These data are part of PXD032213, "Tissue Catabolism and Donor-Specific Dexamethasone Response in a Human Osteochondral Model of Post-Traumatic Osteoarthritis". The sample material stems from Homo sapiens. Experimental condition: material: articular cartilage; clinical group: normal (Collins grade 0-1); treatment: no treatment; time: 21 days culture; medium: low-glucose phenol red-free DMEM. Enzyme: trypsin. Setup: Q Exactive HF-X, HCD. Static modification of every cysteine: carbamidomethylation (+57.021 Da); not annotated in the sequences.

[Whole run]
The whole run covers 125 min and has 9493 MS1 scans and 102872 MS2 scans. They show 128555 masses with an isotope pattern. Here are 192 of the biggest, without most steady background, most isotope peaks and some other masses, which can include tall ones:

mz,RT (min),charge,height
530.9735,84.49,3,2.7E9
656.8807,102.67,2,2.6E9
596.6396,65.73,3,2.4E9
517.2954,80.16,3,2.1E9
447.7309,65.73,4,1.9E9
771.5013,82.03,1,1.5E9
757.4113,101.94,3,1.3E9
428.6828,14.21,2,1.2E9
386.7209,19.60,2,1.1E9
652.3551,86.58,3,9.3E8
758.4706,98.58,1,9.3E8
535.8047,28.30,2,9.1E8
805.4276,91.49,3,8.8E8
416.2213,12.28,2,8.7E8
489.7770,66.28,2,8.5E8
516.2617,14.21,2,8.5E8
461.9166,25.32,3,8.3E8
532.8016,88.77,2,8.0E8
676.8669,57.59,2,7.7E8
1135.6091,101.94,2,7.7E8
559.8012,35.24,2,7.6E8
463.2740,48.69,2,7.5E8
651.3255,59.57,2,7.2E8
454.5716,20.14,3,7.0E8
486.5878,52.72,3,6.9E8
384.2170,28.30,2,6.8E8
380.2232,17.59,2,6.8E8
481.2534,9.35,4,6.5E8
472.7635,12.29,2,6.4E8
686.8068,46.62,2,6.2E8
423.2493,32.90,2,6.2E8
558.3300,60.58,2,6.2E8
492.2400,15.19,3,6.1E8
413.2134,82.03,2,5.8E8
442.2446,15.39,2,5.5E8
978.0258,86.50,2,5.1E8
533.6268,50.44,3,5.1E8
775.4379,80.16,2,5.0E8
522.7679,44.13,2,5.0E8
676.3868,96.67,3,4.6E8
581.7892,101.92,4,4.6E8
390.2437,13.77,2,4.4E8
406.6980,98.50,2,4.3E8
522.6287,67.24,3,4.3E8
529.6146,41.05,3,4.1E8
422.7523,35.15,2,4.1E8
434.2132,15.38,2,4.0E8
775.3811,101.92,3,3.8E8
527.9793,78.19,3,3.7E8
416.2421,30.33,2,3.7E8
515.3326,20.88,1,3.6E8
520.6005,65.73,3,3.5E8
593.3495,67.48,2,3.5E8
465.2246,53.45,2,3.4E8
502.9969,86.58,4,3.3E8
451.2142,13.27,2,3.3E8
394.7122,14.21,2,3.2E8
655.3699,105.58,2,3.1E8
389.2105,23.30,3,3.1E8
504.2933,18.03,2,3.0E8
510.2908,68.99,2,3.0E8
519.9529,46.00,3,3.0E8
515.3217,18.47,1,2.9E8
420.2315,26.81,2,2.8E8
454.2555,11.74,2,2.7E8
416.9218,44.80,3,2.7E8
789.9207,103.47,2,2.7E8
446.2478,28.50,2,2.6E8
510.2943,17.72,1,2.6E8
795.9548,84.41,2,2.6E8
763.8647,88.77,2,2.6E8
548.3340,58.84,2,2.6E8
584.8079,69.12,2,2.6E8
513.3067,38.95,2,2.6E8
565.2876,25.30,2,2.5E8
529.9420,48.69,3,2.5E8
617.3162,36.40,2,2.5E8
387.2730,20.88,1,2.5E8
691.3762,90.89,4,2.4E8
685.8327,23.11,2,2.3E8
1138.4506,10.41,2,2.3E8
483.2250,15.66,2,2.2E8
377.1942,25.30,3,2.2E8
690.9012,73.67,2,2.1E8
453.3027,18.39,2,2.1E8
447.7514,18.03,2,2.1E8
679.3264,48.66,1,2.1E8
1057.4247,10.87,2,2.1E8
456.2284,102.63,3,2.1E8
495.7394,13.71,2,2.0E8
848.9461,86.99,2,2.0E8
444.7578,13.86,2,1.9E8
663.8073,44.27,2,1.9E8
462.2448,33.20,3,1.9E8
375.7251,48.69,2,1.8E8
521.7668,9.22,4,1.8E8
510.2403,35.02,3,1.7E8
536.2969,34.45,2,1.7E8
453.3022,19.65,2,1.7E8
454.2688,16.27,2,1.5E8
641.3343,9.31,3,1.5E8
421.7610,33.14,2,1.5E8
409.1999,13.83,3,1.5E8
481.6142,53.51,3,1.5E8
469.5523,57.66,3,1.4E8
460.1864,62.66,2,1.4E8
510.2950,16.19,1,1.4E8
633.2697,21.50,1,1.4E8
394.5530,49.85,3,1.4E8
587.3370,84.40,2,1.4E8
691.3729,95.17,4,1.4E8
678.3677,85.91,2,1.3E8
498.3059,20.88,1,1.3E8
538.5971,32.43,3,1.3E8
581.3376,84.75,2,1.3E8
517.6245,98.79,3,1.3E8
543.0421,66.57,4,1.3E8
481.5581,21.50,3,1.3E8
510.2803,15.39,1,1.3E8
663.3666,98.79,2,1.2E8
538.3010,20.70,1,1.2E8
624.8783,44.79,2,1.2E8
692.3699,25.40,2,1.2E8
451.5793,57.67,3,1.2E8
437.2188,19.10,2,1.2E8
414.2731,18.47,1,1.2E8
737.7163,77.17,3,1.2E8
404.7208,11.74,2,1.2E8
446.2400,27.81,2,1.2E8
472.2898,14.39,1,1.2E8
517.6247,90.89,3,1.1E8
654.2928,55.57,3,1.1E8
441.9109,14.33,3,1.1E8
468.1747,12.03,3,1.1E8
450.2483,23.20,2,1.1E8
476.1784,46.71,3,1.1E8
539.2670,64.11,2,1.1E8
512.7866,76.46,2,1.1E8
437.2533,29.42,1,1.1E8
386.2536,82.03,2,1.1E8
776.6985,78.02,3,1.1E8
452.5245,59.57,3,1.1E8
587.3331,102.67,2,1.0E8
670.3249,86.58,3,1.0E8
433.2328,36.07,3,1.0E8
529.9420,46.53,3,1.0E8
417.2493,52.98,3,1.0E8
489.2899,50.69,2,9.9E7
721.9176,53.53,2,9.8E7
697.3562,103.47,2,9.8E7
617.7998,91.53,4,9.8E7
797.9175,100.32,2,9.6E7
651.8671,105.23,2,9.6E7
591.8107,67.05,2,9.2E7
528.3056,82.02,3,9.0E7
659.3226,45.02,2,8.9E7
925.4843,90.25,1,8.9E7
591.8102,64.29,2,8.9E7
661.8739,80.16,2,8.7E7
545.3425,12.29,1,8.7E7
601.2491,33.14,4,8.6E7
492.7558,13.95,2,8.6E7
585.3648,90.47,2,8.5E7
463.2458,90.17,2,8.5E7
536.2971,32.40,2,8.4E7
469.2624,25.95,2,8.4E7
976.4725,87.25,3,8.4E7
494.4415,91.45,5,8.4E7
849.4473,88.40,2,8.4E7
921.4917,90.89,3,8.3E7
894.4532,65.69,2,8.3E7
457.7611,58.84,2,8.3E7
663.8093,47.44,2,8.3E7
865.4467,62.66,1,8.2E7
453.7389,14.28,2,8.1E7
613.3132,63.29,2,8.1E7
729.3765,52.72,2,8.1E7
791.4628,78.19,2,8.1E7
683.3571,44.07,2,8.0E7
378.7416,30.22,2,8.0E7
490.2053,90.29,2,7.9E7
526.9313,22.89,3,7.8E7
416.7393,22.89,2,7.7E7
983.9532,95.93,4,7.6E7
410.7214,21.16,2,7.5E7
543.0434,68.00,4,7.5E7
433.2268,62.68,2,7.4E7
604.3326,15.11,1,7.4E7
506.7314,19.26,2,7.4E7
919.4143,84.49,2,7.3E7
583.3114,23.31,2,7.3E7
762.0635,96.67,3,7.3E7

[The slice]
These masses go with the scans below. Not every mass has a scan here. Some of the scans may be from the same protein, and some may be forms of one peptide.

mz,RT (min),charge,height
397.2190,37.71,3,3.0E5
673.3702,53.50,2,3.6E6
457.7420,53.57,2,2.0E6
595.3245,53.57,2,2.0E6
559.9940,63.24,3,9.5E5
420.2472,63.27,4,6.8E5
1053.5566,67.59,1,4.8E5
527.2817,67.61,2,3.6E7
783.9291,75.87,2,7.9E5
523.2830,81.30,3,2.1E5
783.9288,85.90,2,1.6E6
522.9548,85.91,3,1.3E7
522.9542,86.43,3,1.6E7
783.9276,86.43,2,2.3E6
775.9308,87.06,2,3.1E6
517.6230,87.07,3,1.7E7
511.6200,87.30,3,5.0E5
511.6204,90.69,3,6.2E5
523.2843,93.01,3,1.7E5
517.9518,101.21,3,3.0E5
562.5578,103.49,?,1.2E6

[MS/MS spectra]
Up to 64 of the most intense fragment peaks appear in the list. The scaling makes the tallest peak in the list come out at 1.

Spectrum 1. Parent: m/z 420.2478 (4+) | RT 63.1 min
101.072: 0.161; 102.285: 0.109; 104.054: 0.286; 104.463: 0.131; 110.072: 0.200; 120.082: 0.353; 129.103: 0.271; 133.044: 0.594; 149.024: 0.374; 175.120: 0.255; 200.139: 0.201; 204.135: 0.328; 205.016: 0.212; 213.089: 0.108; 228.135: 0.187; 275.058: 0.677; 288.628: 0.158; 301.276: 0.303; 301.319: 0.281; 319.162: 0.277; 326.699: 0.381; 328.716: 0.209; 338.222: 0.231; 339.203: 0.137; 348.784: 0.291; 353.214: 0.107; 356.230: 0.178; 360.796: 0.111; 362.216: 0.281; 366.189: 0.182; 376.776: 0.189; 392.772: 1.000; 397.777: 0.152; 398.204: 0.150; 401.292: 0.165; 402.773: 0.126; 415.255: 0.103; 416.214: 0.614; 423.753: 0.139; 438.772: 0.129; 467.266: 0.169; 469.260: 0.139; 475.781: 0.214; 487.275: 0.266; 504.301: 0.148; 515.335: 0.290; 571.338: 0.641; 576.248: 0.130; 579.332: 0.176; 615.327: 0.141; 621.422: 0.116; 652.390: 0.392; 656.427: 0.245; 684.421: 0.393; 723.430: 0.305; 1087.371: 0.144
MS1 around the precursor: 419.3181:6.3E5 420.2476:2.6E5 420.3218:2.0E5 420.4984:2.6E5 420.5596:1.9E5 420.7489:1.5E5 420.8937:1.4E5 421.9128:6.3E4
Potential peptides:
1) KNLMQLNLAHNILR 99%
Assigned peaks: 652.390 (y5+), 326.699 (y5++), 723.430 (y6+), 515.335 (y4+), 104.054 (immonium M), 362.216 (y6++), 487.275 (b4+), 175.120 (y1+), 338.222 (b3-H2O+), 475.781 (y8++), 110.072 (immonium H), 356.230 (b3+), 467.266 (y8-NH3++), 401.292 (y3+), 101.072 (immonium Q), 615.327 (b5+), 469.260 (b4-H2O+), 339.203 (b3-NH3+)

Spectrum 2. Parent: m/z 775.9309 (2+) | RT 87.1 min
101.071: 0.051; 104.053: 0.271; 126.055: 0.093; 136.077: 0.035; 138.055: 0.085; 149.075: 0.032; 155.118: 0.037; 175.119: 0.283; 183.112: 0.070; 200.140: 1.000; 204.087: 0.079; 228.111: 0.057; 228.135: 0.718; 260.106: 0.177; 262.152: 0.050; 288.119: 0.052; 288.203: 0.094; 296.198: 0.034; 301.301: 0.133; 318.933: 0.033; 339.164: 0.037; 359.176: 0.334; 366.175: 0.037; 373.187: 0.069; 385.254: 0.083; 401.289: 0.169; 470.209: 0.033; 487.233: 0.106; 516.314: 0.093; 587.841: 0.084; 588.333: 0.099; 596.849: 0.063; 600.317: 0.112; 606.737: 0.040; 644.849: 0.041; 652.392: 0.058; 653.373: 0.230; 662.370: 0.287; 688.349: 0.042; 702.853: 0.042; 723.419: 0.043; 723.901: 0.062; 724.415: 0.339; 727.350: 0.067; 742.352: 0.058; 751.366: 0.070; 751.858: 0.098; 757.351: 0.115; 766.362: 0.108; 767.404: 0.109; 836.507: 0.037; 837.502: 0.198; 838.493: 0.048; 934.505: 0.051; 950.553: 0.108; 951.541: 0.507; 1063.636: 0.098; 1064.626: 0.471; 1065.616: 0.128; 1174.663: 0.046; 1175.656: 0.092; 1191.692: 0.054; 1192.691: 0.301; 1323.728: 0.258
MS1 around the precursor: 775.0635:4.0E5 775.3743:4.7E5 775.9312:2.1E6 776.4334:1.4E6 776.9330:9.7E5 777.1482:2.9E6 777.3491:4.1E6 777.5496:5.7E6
Potential peptides:
1) NLMQLNLAHN(+0.98)ILR 99%
Assigned peaks: 200.140 (a2+), 228.135 (b2+), 951.541 (y8+), 1064.626 (y9+), 724.415 (y6+), 359.176 (b3+), 1192.691 (y10+), 662.370 (y11++), 175.119 (y1+), 104.053 (immonium M), 1323.728 (y11+), 653.373 (y5+), 837.502 (y7+), 260.106 (internal MQ), 401.289 (y3+), 600.317 (b5+), 767.404 (prec-NH3++), 487.233 (b4+), 588.333 (y10-NH3++), 288.203 (y2+), 516.314 (y4+), 1175.656 (y10-NH3+), 596.849 (y10++), 101.071 (immonium Q), 934.505 (y8-NH3+), 470.209 (b4-NH3+)

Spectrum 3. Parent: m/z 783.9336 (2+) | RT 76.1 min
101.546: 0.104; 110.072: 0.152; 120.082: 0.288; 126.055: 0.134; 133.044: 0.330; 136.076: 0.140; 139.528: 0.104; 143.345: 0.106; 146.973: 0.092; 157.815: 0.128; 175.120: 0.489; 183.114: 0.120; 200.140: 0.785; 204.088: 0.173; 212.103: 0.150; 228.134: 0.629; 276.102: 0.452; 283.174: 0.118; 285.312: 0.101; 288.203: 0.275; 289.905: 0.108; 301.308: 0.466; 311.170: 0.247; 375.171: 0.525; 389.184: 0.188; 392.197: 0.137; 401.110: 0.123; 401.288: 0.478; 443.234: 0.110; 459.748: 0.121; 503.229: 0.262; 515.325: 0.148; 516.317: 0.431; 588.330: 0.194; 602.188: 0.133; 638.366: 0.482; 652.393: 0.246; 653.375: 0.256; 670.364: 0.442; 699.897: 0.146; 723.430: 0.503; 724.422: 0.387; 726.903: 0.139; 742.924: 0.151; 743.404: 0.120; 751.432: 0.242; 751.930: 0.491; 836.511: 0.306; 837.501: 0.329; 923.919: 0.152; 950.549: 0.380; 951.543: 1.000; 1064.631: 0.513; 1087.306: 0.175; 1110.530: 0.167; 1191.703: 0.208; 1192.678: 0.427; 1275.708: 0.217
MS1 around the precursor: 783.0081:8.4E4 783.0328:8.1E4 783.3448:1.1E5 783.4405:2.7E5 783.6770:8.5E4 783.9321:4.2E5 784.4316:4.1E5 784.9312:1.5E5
Relative to scan 2, the neutral mass is about 16.01 Da heavier. Shared peaks include scan 2's y3+, y4+, y5+, y6+, y7+, y8+, y9+ and y10+. Shifted by that mass, divided by the ion's charge: that scan's b3+ to 375.171, b4+ to 503.229, y11++ to 670.364.
Potential peptides:
1) NLM(+15.99)QLNLAHN(+0.98)ILR 85%
2) NLM(+15.99)QLN(+0.98)LAHNILR 10%
The peaks do not settle the modification site.
Assigned peaks (first sequence): 951.543 (y8+), 200.140 (a2+), 228.134 (b2+), 375.171 (b3+), 1064.631 (y9+), 751.930 (prec-CH4SO++), 175.120 (y1+), 638.366 (y11-CH4SO++), 401.288 (y3+), 276.102 (internal M(+15.99)Q), 670.364 (y11++), 516.317 (y4+), 1192.678 (y10+), 724.422 (y6+), 837.501 (y7+), 288.203 (y2+), 503.229 (b4+), 653.375 (y5+), 311.170 (b3-CH4SO+), 588.330 (y10-NH3++), 389.184 (internal LM(+15.99)Q), 110.072 (immonium H), 726.903 (y12++)

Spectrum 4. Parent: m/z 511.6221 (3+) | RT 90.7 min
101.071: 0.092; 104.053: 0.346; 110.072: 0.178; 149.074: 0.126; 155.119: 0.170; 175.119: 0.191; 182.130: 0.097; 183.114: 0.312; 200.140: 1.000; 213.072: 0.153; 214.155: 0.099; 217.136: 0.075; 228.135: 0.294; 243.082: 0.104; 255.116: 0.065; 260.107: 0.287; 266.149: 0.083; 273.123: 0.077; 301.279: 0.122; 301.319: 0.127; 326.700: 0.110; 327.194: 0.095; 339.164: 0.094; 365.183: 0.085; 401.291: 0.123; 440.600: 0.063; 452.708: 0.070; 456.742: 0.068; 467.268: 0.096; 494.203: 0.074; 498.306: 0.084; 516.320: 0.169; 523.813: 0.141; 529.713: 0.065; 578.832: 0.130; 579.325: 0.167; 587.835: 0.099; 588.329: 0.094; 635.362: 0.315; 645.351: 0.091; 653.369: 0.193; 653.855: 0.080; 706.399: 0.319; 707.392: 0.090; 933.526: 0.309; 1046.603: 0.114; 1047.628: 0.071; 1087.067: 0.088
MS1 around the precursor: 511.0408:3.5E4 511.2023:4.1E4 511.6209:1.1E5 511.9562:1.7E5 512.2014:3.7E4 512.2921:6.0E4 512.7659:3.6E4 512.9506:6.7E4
Relative to scan 2, the neutral mass is about 18.00 Da lighter. The peaks in common include that scan's b2+, y1+ and y3+. Moved by the same mass: that scan's y4+ to 498.306, y5+ to 635.362, y6+ to 706.399, y8+ to 933.526, y9+ to 1046.603.
Potential peptides:
1) NLMQLNLAHN(-17.03)ILR 75%
2) something unlisted 25%
Assigned peaks: 200.140 (a2+), 104.053 (immonium M), 706.399 (y6+), 635.362 (y5+), 933.526 (y8+), 228.135 (b2+), 260.107 (internal MQ), 653.369 (y11++), 175.119 (y1+), 110.072 (immonium H), 579.325 (y10-NH3++), 523.813 (y9++), 401.291 (y3+), 1046.603 (y9+), 587.835 (y10++), 467.268 (y8++), 101.071 (immonium Q), 498.306 (y4+)

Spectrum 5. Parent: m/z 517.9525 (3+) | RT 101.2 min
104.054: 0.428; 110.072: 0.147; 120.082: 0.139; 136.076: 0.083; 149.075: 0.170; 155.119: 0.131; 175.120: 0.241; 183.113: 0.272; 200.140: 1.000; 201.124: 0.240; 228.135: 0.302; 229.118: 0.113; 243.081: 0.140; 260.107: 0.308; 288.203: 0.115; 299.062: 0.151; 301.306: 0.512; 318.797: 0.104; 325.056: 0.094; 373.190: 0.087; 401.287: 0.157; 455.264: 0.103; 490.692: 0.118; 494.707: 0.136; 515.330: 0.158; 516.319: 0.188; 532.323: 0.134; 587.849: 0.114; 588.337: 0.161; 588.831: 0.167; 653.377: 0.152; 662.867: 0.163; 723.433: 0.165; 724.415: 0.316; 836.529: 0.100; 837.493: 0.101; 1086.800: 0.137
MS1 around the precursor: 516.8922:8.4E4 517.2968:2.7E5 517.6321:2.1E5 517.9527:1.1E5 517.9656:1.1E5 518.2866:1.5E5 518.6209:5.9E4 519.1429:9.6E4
Relative to scan 2, the neutral mass is about 0.99 Da heavier. The peaks in common include that scan's b2+, y1+, y2+, y3+, y4+, y5+, y6+ and y7+. Moved by the same mass, divided by the ion's charge: scan 2's y11++ to 662.867.
Potential peptides:
1) NLMQLN(+0.98)LAHN(+0.98)ILR 55%
2) NLMQ(+0.98)LNLAHN(+0.98)ILR 35%
3) N(+0.98)LMQLNLAHN(+0.98)ILR 5%
The peaks do not settle the modification site.
Assigned peaks (first sequence): 200.140 (a2+), 104.054 (immonium M), 724.415 (y6+), 260.107 (internal MQ), 228.135 (b2+), 175.120 (y1+), 201.124 (internal LN(+0.98)-CO), 516.319 (y4+), 588.831 (y10-NH3++), 662.867 (y11++), 401.287 (y3+), 653.377 (y5+), 110.072 (immonium H), 288.203 (y2+), 229.118 (internal LN(+0.98)), 837.493 (y7+), 373.190 (internal LMQ)

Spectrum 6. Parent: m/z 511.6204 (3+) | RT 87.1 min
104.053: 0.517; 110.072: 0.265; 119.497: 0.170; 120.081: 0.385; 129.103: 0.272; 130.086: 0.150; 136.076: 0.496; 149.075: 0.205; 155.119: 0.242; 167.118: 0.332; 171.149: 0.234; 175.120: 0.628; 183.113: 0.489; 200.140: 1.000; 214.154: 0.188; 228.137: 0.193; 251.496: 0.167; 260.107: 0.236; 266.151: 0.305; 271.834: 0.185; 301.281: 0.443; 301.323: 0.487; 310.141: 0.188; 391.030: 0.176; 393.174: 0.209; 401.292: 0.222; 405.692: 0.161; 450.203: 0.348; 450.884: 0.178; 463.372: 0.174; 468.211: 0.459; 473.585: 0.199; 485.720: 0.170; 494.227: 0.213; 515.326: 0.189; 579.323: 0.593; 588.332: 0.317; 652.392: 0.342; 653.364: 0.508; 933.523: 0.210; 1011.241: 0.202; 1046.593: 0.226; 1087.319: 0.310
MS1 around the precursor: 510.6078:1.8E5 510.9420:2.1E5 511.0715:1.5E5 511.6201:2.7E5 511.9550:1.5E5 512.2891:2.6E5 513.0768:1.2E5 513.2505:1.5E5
Relative to scan 2, the neutral mass is about 18.01 Da lighter. Shared peaks include that scan's b2+, y1+ and y3+. Shifted by that mass, divided by the ion's charge: scan 2's y8+ to 933.523, y11++ to 653.364.
Potential peptides:
1) NLMQLN(-17.03)LAHNILR 60%
2) NLMQ(-17.03)LNLAHNILR 10%
3) something unlisted 30%
The peaks do not settle the modification site.
Assigned peaks (first sequence): 200.140 (a2+), 175.120 (y1+), 579.323 (y10-NH3++), 104.053 (immonium M), 653.364 (y11++), 652.392 (y5+), 110.072 (immonium H), 1046.593 (y9+), 401.292 (y3+), 933.523 (y8+), 228.137 (b2+), 515.326 (y4+)

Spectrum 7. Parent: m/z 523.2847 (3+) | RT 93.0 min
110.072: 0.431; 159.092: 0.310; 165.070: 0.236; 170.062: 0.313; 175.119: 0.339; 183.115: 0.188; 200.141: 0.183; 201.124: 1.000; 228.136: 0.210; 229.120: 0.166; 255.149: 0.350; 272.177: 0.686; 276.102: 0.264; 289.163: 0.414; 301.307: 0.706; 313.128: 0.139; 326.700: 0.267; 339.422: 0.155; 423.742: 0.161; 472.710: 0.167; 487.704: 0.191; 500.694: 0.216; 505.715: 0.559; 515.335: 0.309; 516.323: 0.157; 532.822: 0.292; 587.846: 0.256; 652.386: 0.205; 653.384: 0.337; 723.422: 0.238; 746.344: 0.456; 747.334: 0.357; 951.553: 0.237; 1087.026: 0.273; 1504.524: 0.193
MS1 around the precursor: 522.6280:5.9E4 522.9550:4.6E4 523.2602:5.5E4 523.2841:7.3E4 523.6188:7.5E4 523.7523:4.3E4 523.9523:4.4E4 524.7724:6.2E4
Against scan 3, this peptide measures about 0.98 Da heavier. Shared peaks include that scan's y1+ and y8+. Shifted by that mass: scan 3's b2+ to 229.120.
Potential peptides:
1) N(+0.98)LM(+15.99)QLN(+0.98)LAHNILR 65%
2) NLM(+15.99)Q(+0.98)LN(+0.98)LAHNILR 25%
3) NLM(+15.99)QLN(+0.98)LAHNILR via the M+1 peak 5%
Assigned peaks (first sequence): 201.124 (a2+), 110.072 (immonium H), 175.119 (y1+), 515.335 (y4+), 532.822 (y9++), 326.700 (y5++), 723.422 (y6+), 951.553 (y8+), 652.386 (y5+), 229.120 (b2+)

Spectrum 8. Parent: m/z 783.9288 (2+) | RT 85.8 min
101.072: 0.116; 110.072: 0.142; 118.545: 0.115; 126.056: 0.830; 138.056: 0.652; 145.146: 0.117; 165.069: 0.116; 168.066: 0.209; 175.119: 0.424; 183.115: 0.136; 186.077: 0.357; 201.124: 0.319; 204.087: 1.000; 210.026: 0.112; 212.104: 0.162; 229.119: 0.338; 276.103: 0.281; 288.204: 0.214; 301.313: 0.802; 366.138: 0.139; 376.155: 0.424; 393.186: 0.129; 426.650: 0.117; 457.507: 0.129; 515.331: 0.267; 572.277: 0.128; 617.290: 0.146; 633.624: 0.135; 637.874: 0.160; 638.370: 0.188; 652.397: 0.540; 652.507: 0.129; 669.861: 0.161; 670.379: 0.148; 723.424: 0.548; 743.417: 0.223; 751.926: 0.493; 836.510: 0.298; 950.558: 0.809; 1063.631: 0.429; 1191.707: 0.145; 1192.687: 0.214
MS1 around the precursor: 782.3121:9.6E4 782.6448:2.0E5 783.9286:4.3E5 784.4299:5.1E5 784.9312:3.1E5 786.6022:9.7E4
Relative to scan 1, this peptide measures about 111.12 Da lighter. Recurring here: that scan's y1+, y4+, y5+ and y6+. Shifted by that mass: scan 1's b4+ to 376.155 (b3+ here).
Potential peptides:
1) N(+0.98)LM(+15.99)QLNLAHNILR 95%
Assigned peaks: 950.558 (y8+), 723.424 (y6+), 652.397 (y5+), 751.926 (prec-CH4SO++), 1063.631 (y9+), 376.155 (b3+), 175.119 (y1+), 229.119 (b2+), 201.124 (a2+), 836.510 (y7+), 276.103 (internal M(+15.99)Q), 515.331 (y4+), 288.204 (y2+), 638.370 (y11-CH4SO++ M+1), 669.861 (y11++), 637.874 (y11-CH4SO++), 617.290 (b5+), 1191.707 (y10+), 110.072 (immonium H), 101.072 (immonium Q)

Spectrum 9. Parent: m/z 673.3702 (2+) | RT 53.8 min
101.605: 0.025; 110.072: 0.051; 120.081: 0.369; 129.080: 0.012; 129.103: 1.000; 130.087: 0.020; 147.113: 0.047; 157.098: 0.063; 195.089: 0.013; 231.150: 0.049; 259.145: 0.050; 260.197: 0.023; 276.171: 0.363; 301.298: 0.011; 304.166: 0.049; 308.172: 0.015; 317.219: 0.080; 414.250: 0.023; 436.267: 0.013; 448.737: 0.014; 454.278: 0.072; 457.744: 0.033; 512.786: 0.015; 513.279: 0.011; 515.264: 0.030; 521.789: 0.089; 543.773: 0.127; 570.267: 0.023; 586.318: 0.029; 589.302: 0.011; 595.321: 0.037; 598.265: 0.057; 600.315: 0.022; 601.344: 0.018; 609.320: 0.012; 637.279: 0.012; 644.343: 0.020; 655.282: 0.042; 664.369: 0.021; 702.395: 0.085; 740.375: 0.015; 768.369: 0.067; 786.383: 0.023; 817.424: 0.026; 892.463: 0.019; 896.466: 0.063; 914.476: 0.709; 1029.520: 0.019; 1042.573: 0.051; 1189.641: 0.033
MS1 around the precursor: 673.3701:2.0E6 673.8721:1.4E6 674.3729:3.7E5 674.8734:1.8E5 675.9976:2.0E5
Potential peptides:
1) GVFKPDTFHGLK 99%
Assigned peaks: 129.103 (a2+), 914.476 (y8+), 120.081 (immonium F), 276.171 (a3+), 543.773 (b10++), 521.789 (y9++), 702.395 (y6+), 317.219 (y3+), 454.278 (y4+), 896.466 (y8-H2O+), 157.098 (b2+), 598.265 (internal PDTFH), 110.072 (immonium H), 1042.573 (y9+), 304.166 (b3+), 147.113 (y1+), 655.282 (internal PDTFHG), 595.321 (y10++), 457.744 (y8++), 1189.641 (y10+), 515.264 (b9++), 586.318 (y10-H2O++), 817.424 (y7+), 260.197 (y2+), 414.250 (b4-H2O+), 600.315 (b11++), 664.369 (prec-H2O++), 130.087 (y1-NH3+), 644.343 (b6+), 892.463 (b8+), 1029.520 (b9+), 601.344 (y5+), 308.172 (internal HGL), 512.786 (y9-H2O++), 448.737 (y8-H2O++), 195.089 (internal HG), 436.267 (y4-H2O+), 513.279 (y9-NH3++)

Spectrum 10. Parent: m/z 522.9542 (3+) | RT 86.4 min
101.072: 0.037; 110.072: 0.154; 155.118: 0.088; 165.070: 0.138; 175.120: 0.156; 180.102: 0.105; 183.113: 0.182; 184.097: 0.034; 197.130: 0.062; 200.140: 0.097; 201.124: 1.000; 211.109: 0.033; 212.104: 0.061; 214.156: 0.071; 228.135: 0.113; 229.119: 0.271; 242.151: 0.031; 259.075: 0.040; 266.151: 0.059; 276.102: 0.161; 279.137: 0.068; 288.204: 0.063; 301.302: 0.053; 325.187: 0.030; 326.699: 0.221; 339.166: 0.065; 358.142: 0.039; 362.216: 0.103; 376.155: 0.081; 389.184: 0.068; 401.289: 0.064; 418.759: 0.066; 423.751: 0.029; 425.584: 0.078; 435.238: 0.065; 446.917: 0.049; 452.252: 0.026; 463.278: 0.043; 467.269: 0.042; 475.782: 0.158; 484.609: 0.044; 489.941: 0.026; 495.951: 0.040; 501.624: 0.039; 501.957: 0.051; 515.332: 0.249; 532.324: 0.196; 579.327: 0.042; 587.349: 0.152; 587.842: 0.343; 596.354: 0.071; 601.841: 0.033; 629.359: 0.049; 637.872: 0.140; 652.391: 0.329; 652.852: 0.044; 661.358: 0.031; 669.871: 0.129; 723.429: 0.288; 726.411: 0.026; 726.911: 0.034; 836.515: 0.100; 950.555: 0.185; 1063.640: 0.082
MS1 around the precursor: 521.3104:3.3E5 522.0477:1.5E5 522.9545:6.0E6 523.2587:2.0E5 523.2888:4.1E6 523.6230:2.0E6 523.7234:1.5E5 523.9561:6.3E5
Same neutral mass as scan 8, in a different charge state. The peaks in common include scan 8's y2+, y4+, y5+, y6+, y7+, y8+, y9+ and y11++.
Potential peptides:
1) N(+0.98)LM(+15.99)QLNLAHNILR 99%
Assigned peaks: 201.124 (a2+), 587.842 (y10-NH3++), 652.391 (y5+), 723.429 (y6+), 229.119 (b2+), 515.332 (y4+), 326.699 (y5++), 532.324 (y9++), 950.555 (y8+), 276.102 (internal M(+15.99)Q), 475.782 (y8++), 175.120 (y1+), 110.072 (immonium H), 637.872 (y11-CH4SO++), 669.871 (y11++), 228.135 (internal LN), 362.216 (y6++), 836.515 (y7+), 200.140 (internal LN-CO), 1063.640 (y9+), 376.155 (b3+), 214.156 (internal QL-CO), 596.354 (y10++), 389.184 (internal LM(+15.99)Q), 418.759 (y7++), 401.289 (y3+), 288.204 (y2+), 501.957 (prec-CH4SO+++ M+1), 446.917 (y11+++), 484.609 (y12+++), 467.269 (y8-NH3++), 358.142 (b3-H2O+), 501.624 (prec-CH4SO+++), 101.072 (immonium Q), 726.911 (y12++ M+1), 211.109 (b2-H2O+), 242.151 (internal QL), 661.358 (y11-NH3++), 726.411 (y12++)

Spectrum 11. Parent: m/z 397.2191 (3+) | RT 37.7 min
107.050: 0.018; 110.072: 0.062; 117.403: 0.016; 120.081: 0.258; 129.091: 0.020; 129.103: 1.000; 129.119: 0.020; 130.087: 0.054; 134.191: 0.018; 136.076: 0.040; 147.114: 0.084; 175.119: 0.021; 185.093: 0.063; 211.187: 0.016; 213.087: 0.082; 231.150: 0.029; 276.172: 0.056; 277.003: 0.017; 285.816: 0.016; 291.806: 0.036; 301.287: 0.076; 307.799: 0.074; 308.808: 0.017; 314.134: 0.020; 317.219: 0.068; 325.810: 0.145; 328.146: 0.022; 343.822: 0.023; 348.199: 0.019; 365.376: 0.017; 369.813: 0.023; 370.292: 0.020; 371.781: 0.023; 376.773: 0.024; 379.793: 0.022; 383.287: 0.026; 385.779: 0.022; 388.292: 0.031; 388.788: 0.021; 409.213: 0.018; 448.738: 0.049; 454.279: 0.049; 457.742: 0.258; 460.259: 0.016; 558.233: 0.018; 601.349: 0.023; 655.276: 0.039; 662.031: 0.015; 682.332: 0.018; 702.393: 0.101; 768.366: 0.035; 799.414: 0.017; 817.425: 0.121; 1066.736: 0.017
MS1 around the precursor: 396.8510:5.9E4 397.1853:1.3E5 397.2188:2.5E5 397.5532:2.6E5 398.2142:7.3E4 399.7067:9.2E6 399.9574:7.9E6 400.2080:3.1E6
Against scan 9, the neutral mass is about 156.09 Da lighter. Recurring here: that scan's y1+, y3+, y4+, y5+, y6+, y7+ and y8++.
Potential peptides:
1) FKPDTFHGLK 99%
Assigned peaks: 129.103 (y1-H2O+), 120.081 (immonium F), 457.742 (y8++), 817.425 (y7+), 702.393 (y6+), 147.114 (y1+), 317.219 (y3+), 110.072 (immonium H), 276.172 (b2+), 130.087 (y1-NH3+), 454.279 (y4+), 448.738 (y8-H2O++), 601.349 (y5+), 314.134 (internal PDT), 409.213 (y7++), 799.414 (y7-H2O+)

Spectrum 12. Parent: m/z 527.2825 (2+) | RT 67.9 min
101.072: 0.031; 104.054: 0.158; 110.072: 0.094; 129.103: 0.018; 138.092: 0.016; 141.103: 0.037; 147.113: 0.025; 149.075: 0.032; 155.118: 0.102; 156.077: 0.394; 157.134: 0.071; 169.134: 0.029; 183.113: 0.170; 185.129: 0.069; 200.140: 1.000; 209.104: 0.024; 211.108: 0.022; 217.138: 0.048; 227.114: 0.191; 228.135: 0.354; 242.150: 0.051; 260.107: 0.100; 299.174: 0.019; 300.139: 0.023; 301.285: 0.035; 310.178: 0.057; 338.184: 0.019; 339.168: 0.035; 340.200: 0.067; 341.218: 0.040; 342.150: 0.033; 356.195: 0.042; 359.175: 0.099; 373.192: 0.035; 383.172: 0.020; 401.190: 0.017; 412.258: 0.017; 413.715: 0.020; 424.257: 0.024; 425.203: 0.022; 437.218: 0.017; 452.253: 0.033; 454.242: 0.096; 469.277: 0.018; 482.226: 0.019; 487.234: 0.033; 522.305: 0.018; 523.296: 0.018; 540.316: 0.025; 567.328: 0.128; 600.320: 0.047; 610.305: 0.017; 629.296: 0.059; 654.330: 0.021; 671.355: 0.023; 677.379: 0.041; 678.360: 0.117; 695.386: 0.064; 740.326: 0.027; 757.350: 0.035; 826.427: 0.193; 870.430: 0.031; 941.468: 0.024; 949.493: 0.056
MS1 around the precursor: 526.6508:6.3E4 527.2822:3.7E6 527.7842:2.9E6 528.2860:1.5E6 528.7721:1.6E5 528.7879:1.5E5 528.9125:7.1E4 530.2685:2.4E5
Compared with scan 2, the neutral mass is about 497.30 Da lighter. The peaks in common include scan 2's b2+, b3+, b4+ and b5+. Shifted by that mass: that scan's y5+ to 156.077 (y1+ here), y6+ to 227.114 (y2+ here), y7+ to 340.200 (y3+ here), y8+ to 454.242 (y4+ here), y9+ to 567.328 (y5+ here).
Potential peptides:
1) NLMQLNLAH 99%
Assigned peaks: 200.140 (a2+), 156.077 (y1+), 228.135 (b2+), 826.427 (y7+), 227.114 (y2+), 104.054 (immonium M), 567.328 (y5+), 678.360 (y6-NH3+), 260.107 (internal MQ), 359.175 (b3+), 454.242 (y4+), 110.072 (immonium H), 157.134 (internal LA-CO), 185.129 (internal LA), 340.200 (y3+), 695.386 (y6+), 242.150 (internal QL), 600.320 (b5+), 356.195 (internal QLN), 341.218 (internal LNL), 373.192 (internal LMQ), 342.150 (b3-NH3+), 487.234 (b4+), 101.072 (immonium Q), 209.104 (y2-H2O+), 211.108 (b2-NH3+), 413.715 (y7++), 299.174 (internal NLA), 469.277 (internal QLNL), 437.218 (y4-NH3+), 412.258 (internal LNLA)

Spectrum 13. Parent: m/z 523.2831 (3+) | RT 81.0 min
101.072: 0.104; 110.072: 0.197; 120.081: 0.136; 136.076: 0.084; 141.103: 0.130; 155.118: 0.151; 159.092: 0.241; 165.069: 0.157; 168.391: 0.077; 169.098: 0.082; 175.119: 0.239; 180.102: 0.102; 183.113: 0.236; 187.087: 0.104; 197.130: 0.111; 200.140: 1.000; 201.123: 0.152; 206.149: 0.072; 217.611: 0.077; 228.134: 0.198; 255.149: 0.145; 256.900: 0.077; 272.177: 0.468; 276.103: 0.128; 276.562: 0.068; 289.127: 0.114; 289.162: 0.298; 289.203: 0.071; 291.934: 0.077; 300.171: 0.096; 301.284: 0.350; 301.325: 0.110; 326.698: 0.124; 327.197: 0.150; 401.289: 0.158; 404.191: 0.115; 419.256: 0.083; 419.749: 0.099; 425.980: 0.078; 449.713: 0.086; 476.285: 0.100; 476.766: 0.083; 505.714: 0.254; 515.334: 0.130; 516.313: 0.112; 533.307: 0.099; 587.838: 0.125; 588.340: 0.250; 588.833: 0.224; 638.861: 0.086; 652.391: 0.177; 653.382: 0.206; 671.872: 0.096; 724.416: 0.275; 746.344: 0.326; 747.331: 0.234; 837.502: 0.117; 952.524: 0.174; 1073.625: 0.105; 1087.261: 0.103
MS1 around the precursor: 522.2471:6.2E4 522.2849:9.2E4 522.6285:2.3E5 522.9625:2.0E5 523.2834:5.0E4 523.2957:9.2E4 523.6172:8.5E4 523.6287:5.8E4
Compared with scan 3, this peptide measures about 0.97 Da heavier. Recurring here: scan 3's b2+, y1+, y3+, y4+, y5+, y6+ and y7+. Shifted by that mass: that scan's y8+ to 952.524.
Potential peptides:
1) NLM(+15.99)QLN(+0.98)LAHN(+0.98)ILR 99%
Assigned peaks: 200.140 (a2+), 724.416 (y6+), 175.119 (y1+), 588.833 (y10-NH3++), 653.382 (y5+), 228.134 (b2+), 110.072 (immonium H), 952.524 (y8+), 401.289 (y3+), 837.502 (y7+), 516.313 (y4+), 101.072 (immonium Q), 533.307 (y9++), 419.256 (y7++), 476.766 (y8++)

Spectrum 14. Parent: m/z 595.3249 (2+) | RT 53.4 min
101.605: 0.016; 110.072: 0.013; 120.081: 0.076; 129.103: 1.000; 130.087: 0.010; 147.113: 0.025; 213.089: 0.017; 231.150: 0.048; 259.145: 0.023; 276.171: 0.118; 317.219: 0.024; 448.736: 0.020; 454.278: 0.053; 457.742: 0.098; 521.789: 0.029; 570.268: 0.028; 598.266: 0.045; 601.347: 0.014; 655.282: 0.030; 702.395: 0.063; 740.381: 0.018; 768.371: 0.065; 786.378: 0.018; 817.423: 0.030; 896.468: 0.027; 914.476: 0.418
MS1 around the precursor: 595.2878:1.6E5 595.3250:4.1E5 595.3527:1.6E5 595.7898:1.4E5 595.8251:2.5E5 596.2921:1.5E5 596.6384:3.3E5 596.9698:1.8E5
Same neutral mass as scan 11, at another charge, but 16 min later. The peaks in common include that scan's b2+, y1+, y3+, y4+, y5+, y6+, y7+ and y8++.
Potential peptides:
1) FKPDTFHGLK 99%
Assigned peaks: 129.103 (y1-H2O+), 914.476 (y8+), 276.171 (b2+), 457.742 (y8++), 120.081 (immonium F), 702.395 (y6+), 454.278 (y4+), 598.266 (internal PDTFH), 817.423 (y7+), 655.282 (internal PDTFHG), 521.789 (y9++), 896.468 (y8-H2O+), 147.113 (y1+), 317.219 (y3+), 259.145 (b2-NH3+), 448.736 (y8-H2O++), 213.089 (internal PD), 601.347 (y5+), 110.072 (immonium H), 130.087 (y1-NH3+)

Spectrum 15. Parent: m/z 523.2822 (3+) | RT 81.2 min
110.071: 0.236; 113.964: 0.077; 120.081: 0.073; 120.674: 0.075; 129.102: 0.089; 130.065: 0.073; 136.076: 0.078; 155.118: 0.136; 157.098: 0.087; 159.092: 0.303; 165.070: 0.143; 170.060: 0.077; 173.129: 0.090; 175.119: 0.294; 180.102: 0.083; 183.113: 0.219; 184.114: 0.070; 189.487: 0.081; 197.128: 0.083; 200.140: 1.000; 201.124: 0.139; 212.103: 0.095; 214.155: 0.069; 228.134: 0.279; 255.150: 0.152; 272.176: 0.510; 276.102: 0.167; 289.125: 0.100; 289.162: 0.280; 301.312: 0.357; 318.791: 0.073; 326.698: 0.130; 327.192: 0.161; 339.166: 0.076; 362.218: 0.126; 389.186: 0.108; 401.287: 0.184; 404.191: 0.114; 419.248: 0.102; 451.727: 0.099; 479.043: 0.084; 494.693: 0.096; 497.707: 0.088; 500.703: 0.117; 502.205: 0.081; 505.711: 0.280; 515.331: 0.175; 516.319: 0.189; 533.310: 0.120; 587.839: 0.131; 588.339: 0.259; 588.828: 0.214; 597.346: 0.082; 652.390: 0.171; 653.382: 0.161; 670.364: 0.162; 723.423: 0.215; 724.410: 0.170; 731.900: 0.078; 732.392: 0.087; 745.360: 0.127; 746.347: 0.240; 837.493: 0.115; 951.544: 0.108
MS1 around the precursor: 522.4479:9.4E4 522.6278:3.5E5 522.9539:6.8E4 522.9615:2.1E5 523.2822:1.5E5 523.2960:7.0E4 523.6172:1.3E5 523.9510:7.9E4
Potential peptides:
1) NLM(+15.99)QLN(+0.98)LAHN(+0.98)ILR 30%
2) NLM(+15.99)Q(+0.98)LNLAHN(+0.98)ILR 20%
3) N(+0.98)LM(+15.99)QLNLAHN(+0.98)ILR 15%
4) NLM(+15.99)Q(+0.98)LN(+0.98)LAHNILR 10%
5) something unlisted 25%
The peaks do not settle the modification site.
Assigned peaks (first sequence): 200.140 (a2+), 175.119 (y1+), 228.134 (b2+), 110.071 (immonium H), 588.828 (y10-NH3++), 516.319 (y4+), 401.287 (y3+), 724.410 (y6+), 327.192 (y5++), 653.382 (y5+), 533.310 (y9++), 837.493 (y7+), 389.186 (internal LM(+15.99)Q), 419.248 (y7++), 597.346 (y10++)

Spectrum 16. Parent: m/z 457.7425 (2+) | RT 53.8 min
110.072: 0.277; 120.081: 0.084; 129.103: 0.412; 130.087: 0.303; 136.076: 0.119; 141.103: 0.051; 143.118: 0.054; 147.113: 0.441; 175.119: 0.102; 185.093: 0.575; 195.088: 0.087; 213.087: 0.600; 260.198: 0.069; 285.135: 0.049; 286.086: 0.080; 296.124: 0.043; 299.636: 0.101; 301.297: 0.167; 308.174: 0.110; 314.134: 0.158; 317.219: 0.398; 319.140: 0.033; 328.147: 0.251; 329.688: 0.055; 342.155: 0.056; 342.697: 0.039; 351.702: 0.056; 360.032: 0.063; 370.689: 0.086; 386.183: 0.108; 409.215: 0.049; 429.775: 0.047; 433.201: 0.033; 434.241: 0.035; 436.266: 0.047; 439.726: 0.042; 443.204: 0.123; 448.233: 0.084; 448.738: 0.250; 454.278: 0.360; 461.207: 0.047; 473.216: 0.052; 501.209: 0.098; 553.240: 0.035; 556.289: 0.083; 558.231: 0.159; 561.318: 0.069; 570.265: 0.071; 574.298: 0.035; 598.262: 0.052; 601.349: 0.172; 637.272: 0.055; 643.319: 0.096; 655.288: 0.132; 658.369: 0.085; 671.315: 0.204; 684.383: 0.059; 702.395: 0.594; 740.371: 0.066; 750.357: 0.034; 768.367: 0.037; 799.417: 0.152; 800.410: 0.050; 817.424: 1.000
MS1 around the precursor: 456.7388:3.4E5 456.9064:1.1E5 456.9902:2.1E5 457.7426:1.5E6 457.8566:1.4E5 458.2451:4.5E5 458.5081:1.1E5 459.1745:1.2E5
Relative to scan 14, the neutral mass is about 275.16 Da lighter. The peaks in common include scan 14's y1+, y3+, y4+, y5+, y6+ and y7+.
Potential peptides:
1) PDTFHGLK 99%
Assigned peaks: 817.424 (y7+), 213.087 (b2+), 702.395 (y6+), 185.093 (a2+), 147.113 (y1+), 129.103 (y1-H2O+), 317.219 (y3+), 454.278 (y4+), 130.087 (y1-NH3+), 110.072 (immonium H), 328.147 (b6++), 448.738 (prec-H2O++), 601.349 (y5+), 314.134 (b3+), 799.417 (y7-H2O+), 655.288 (b6+), 443.204 (internal TFHG), 308.174 (internal HGL), 386.183 (internal TFH), 299.636 (b5++), 501.209 (internal DTFH), 195.088 (internal HG), 120.081 (immonium F), 570.265 (a5+), 260.198 (y2+), 740.371 (a7+), 684.383 (y6-H2O+), 342.155 (internal FHG), 351.702 (y6++), 637.272 (b6-H2O+), 598.262 (b5+), 285.135 (internal FH), 409.215 (y7++), 436.266 (y4-H2O+), 461.207 (b4+), 296.124 (b3-H2O+), 342.697 (y6-H2O++), 768.367 (b7+), 750.357 (b7-H2O+), 319.140 (b6-H2O++)

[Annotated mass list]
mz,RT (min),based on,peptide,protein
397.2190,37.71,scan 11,FKPDTFHGLK,PRELP
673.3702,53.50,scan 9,GVFKPDTFHGLK,PRELP
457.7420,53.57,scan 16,PDTFHGLK,PRELP
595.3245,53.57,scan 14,FKPDTFHGLK,PRELP
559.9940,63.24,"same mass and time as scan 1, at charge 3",KNLMQLNLAHNILR,PRELP
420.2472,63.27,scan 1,KNLMQLNLAHNILR,PRELP
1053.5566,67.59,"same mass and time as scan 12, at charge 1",NLMQLNLAH,PRELP
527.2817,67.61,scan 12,NLMQLNLAH,PRELP
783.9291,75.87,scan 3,NLM(+15.99)QLNLAHN(+0.98)ILR (site uncertain),PRELP
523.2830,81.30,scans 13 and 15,NLM(+15.99)QLN(+0.98)LAHN(+0.98)ILR,PRELP
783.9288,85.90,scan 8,N(+0.98)LM(+15.99)QLNLAHNILR,PRELP
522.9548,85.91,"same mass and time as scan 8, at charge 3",N(+0.98)LM(+15.99)QLNLAHNILR,PRELP
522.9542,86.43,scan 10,N(+0.98)LM(+15.99)QLNLAHNILR,PRELP
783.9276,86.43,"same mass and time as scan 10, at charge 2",N(+0.98)LM(+15.99)QLNLAHNILR,PRELP
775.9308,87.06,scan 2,NLMQLNLAHN(+0.98)ILR,PRELP
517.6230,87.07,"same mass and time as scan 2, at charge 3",NLMQLNLAHN(+0.98)ILR,PRELP
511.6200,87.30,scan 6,NLMQLN(-17.03)LAHNILR (uncertain),"PRELP, if the peptide is right"
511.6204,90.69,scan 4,NLMQLNLAHN(-17.03)ILR (uncertain),"PRELP, if the peptide is right"
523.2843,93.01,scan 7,N(+0.98)LM(+15.99)QLN(+0.98)LAHNILR (modification uncertain),PRELP
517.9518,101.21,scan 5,NLMQLN(+0.98)LAHN(+0.98)ILR (site uncertain),PRELP
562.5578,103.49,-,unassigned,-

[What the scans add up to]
- Scans 1, 2, 3, 5, 7, 8, 9, 10, 11, 12, 13, 14 and 16: 6 peptides of Prolargin (PRELP, P51888). These scans cover residues 210-234 of its 382 residues. Scans 4, 6 and 15 may belong here too.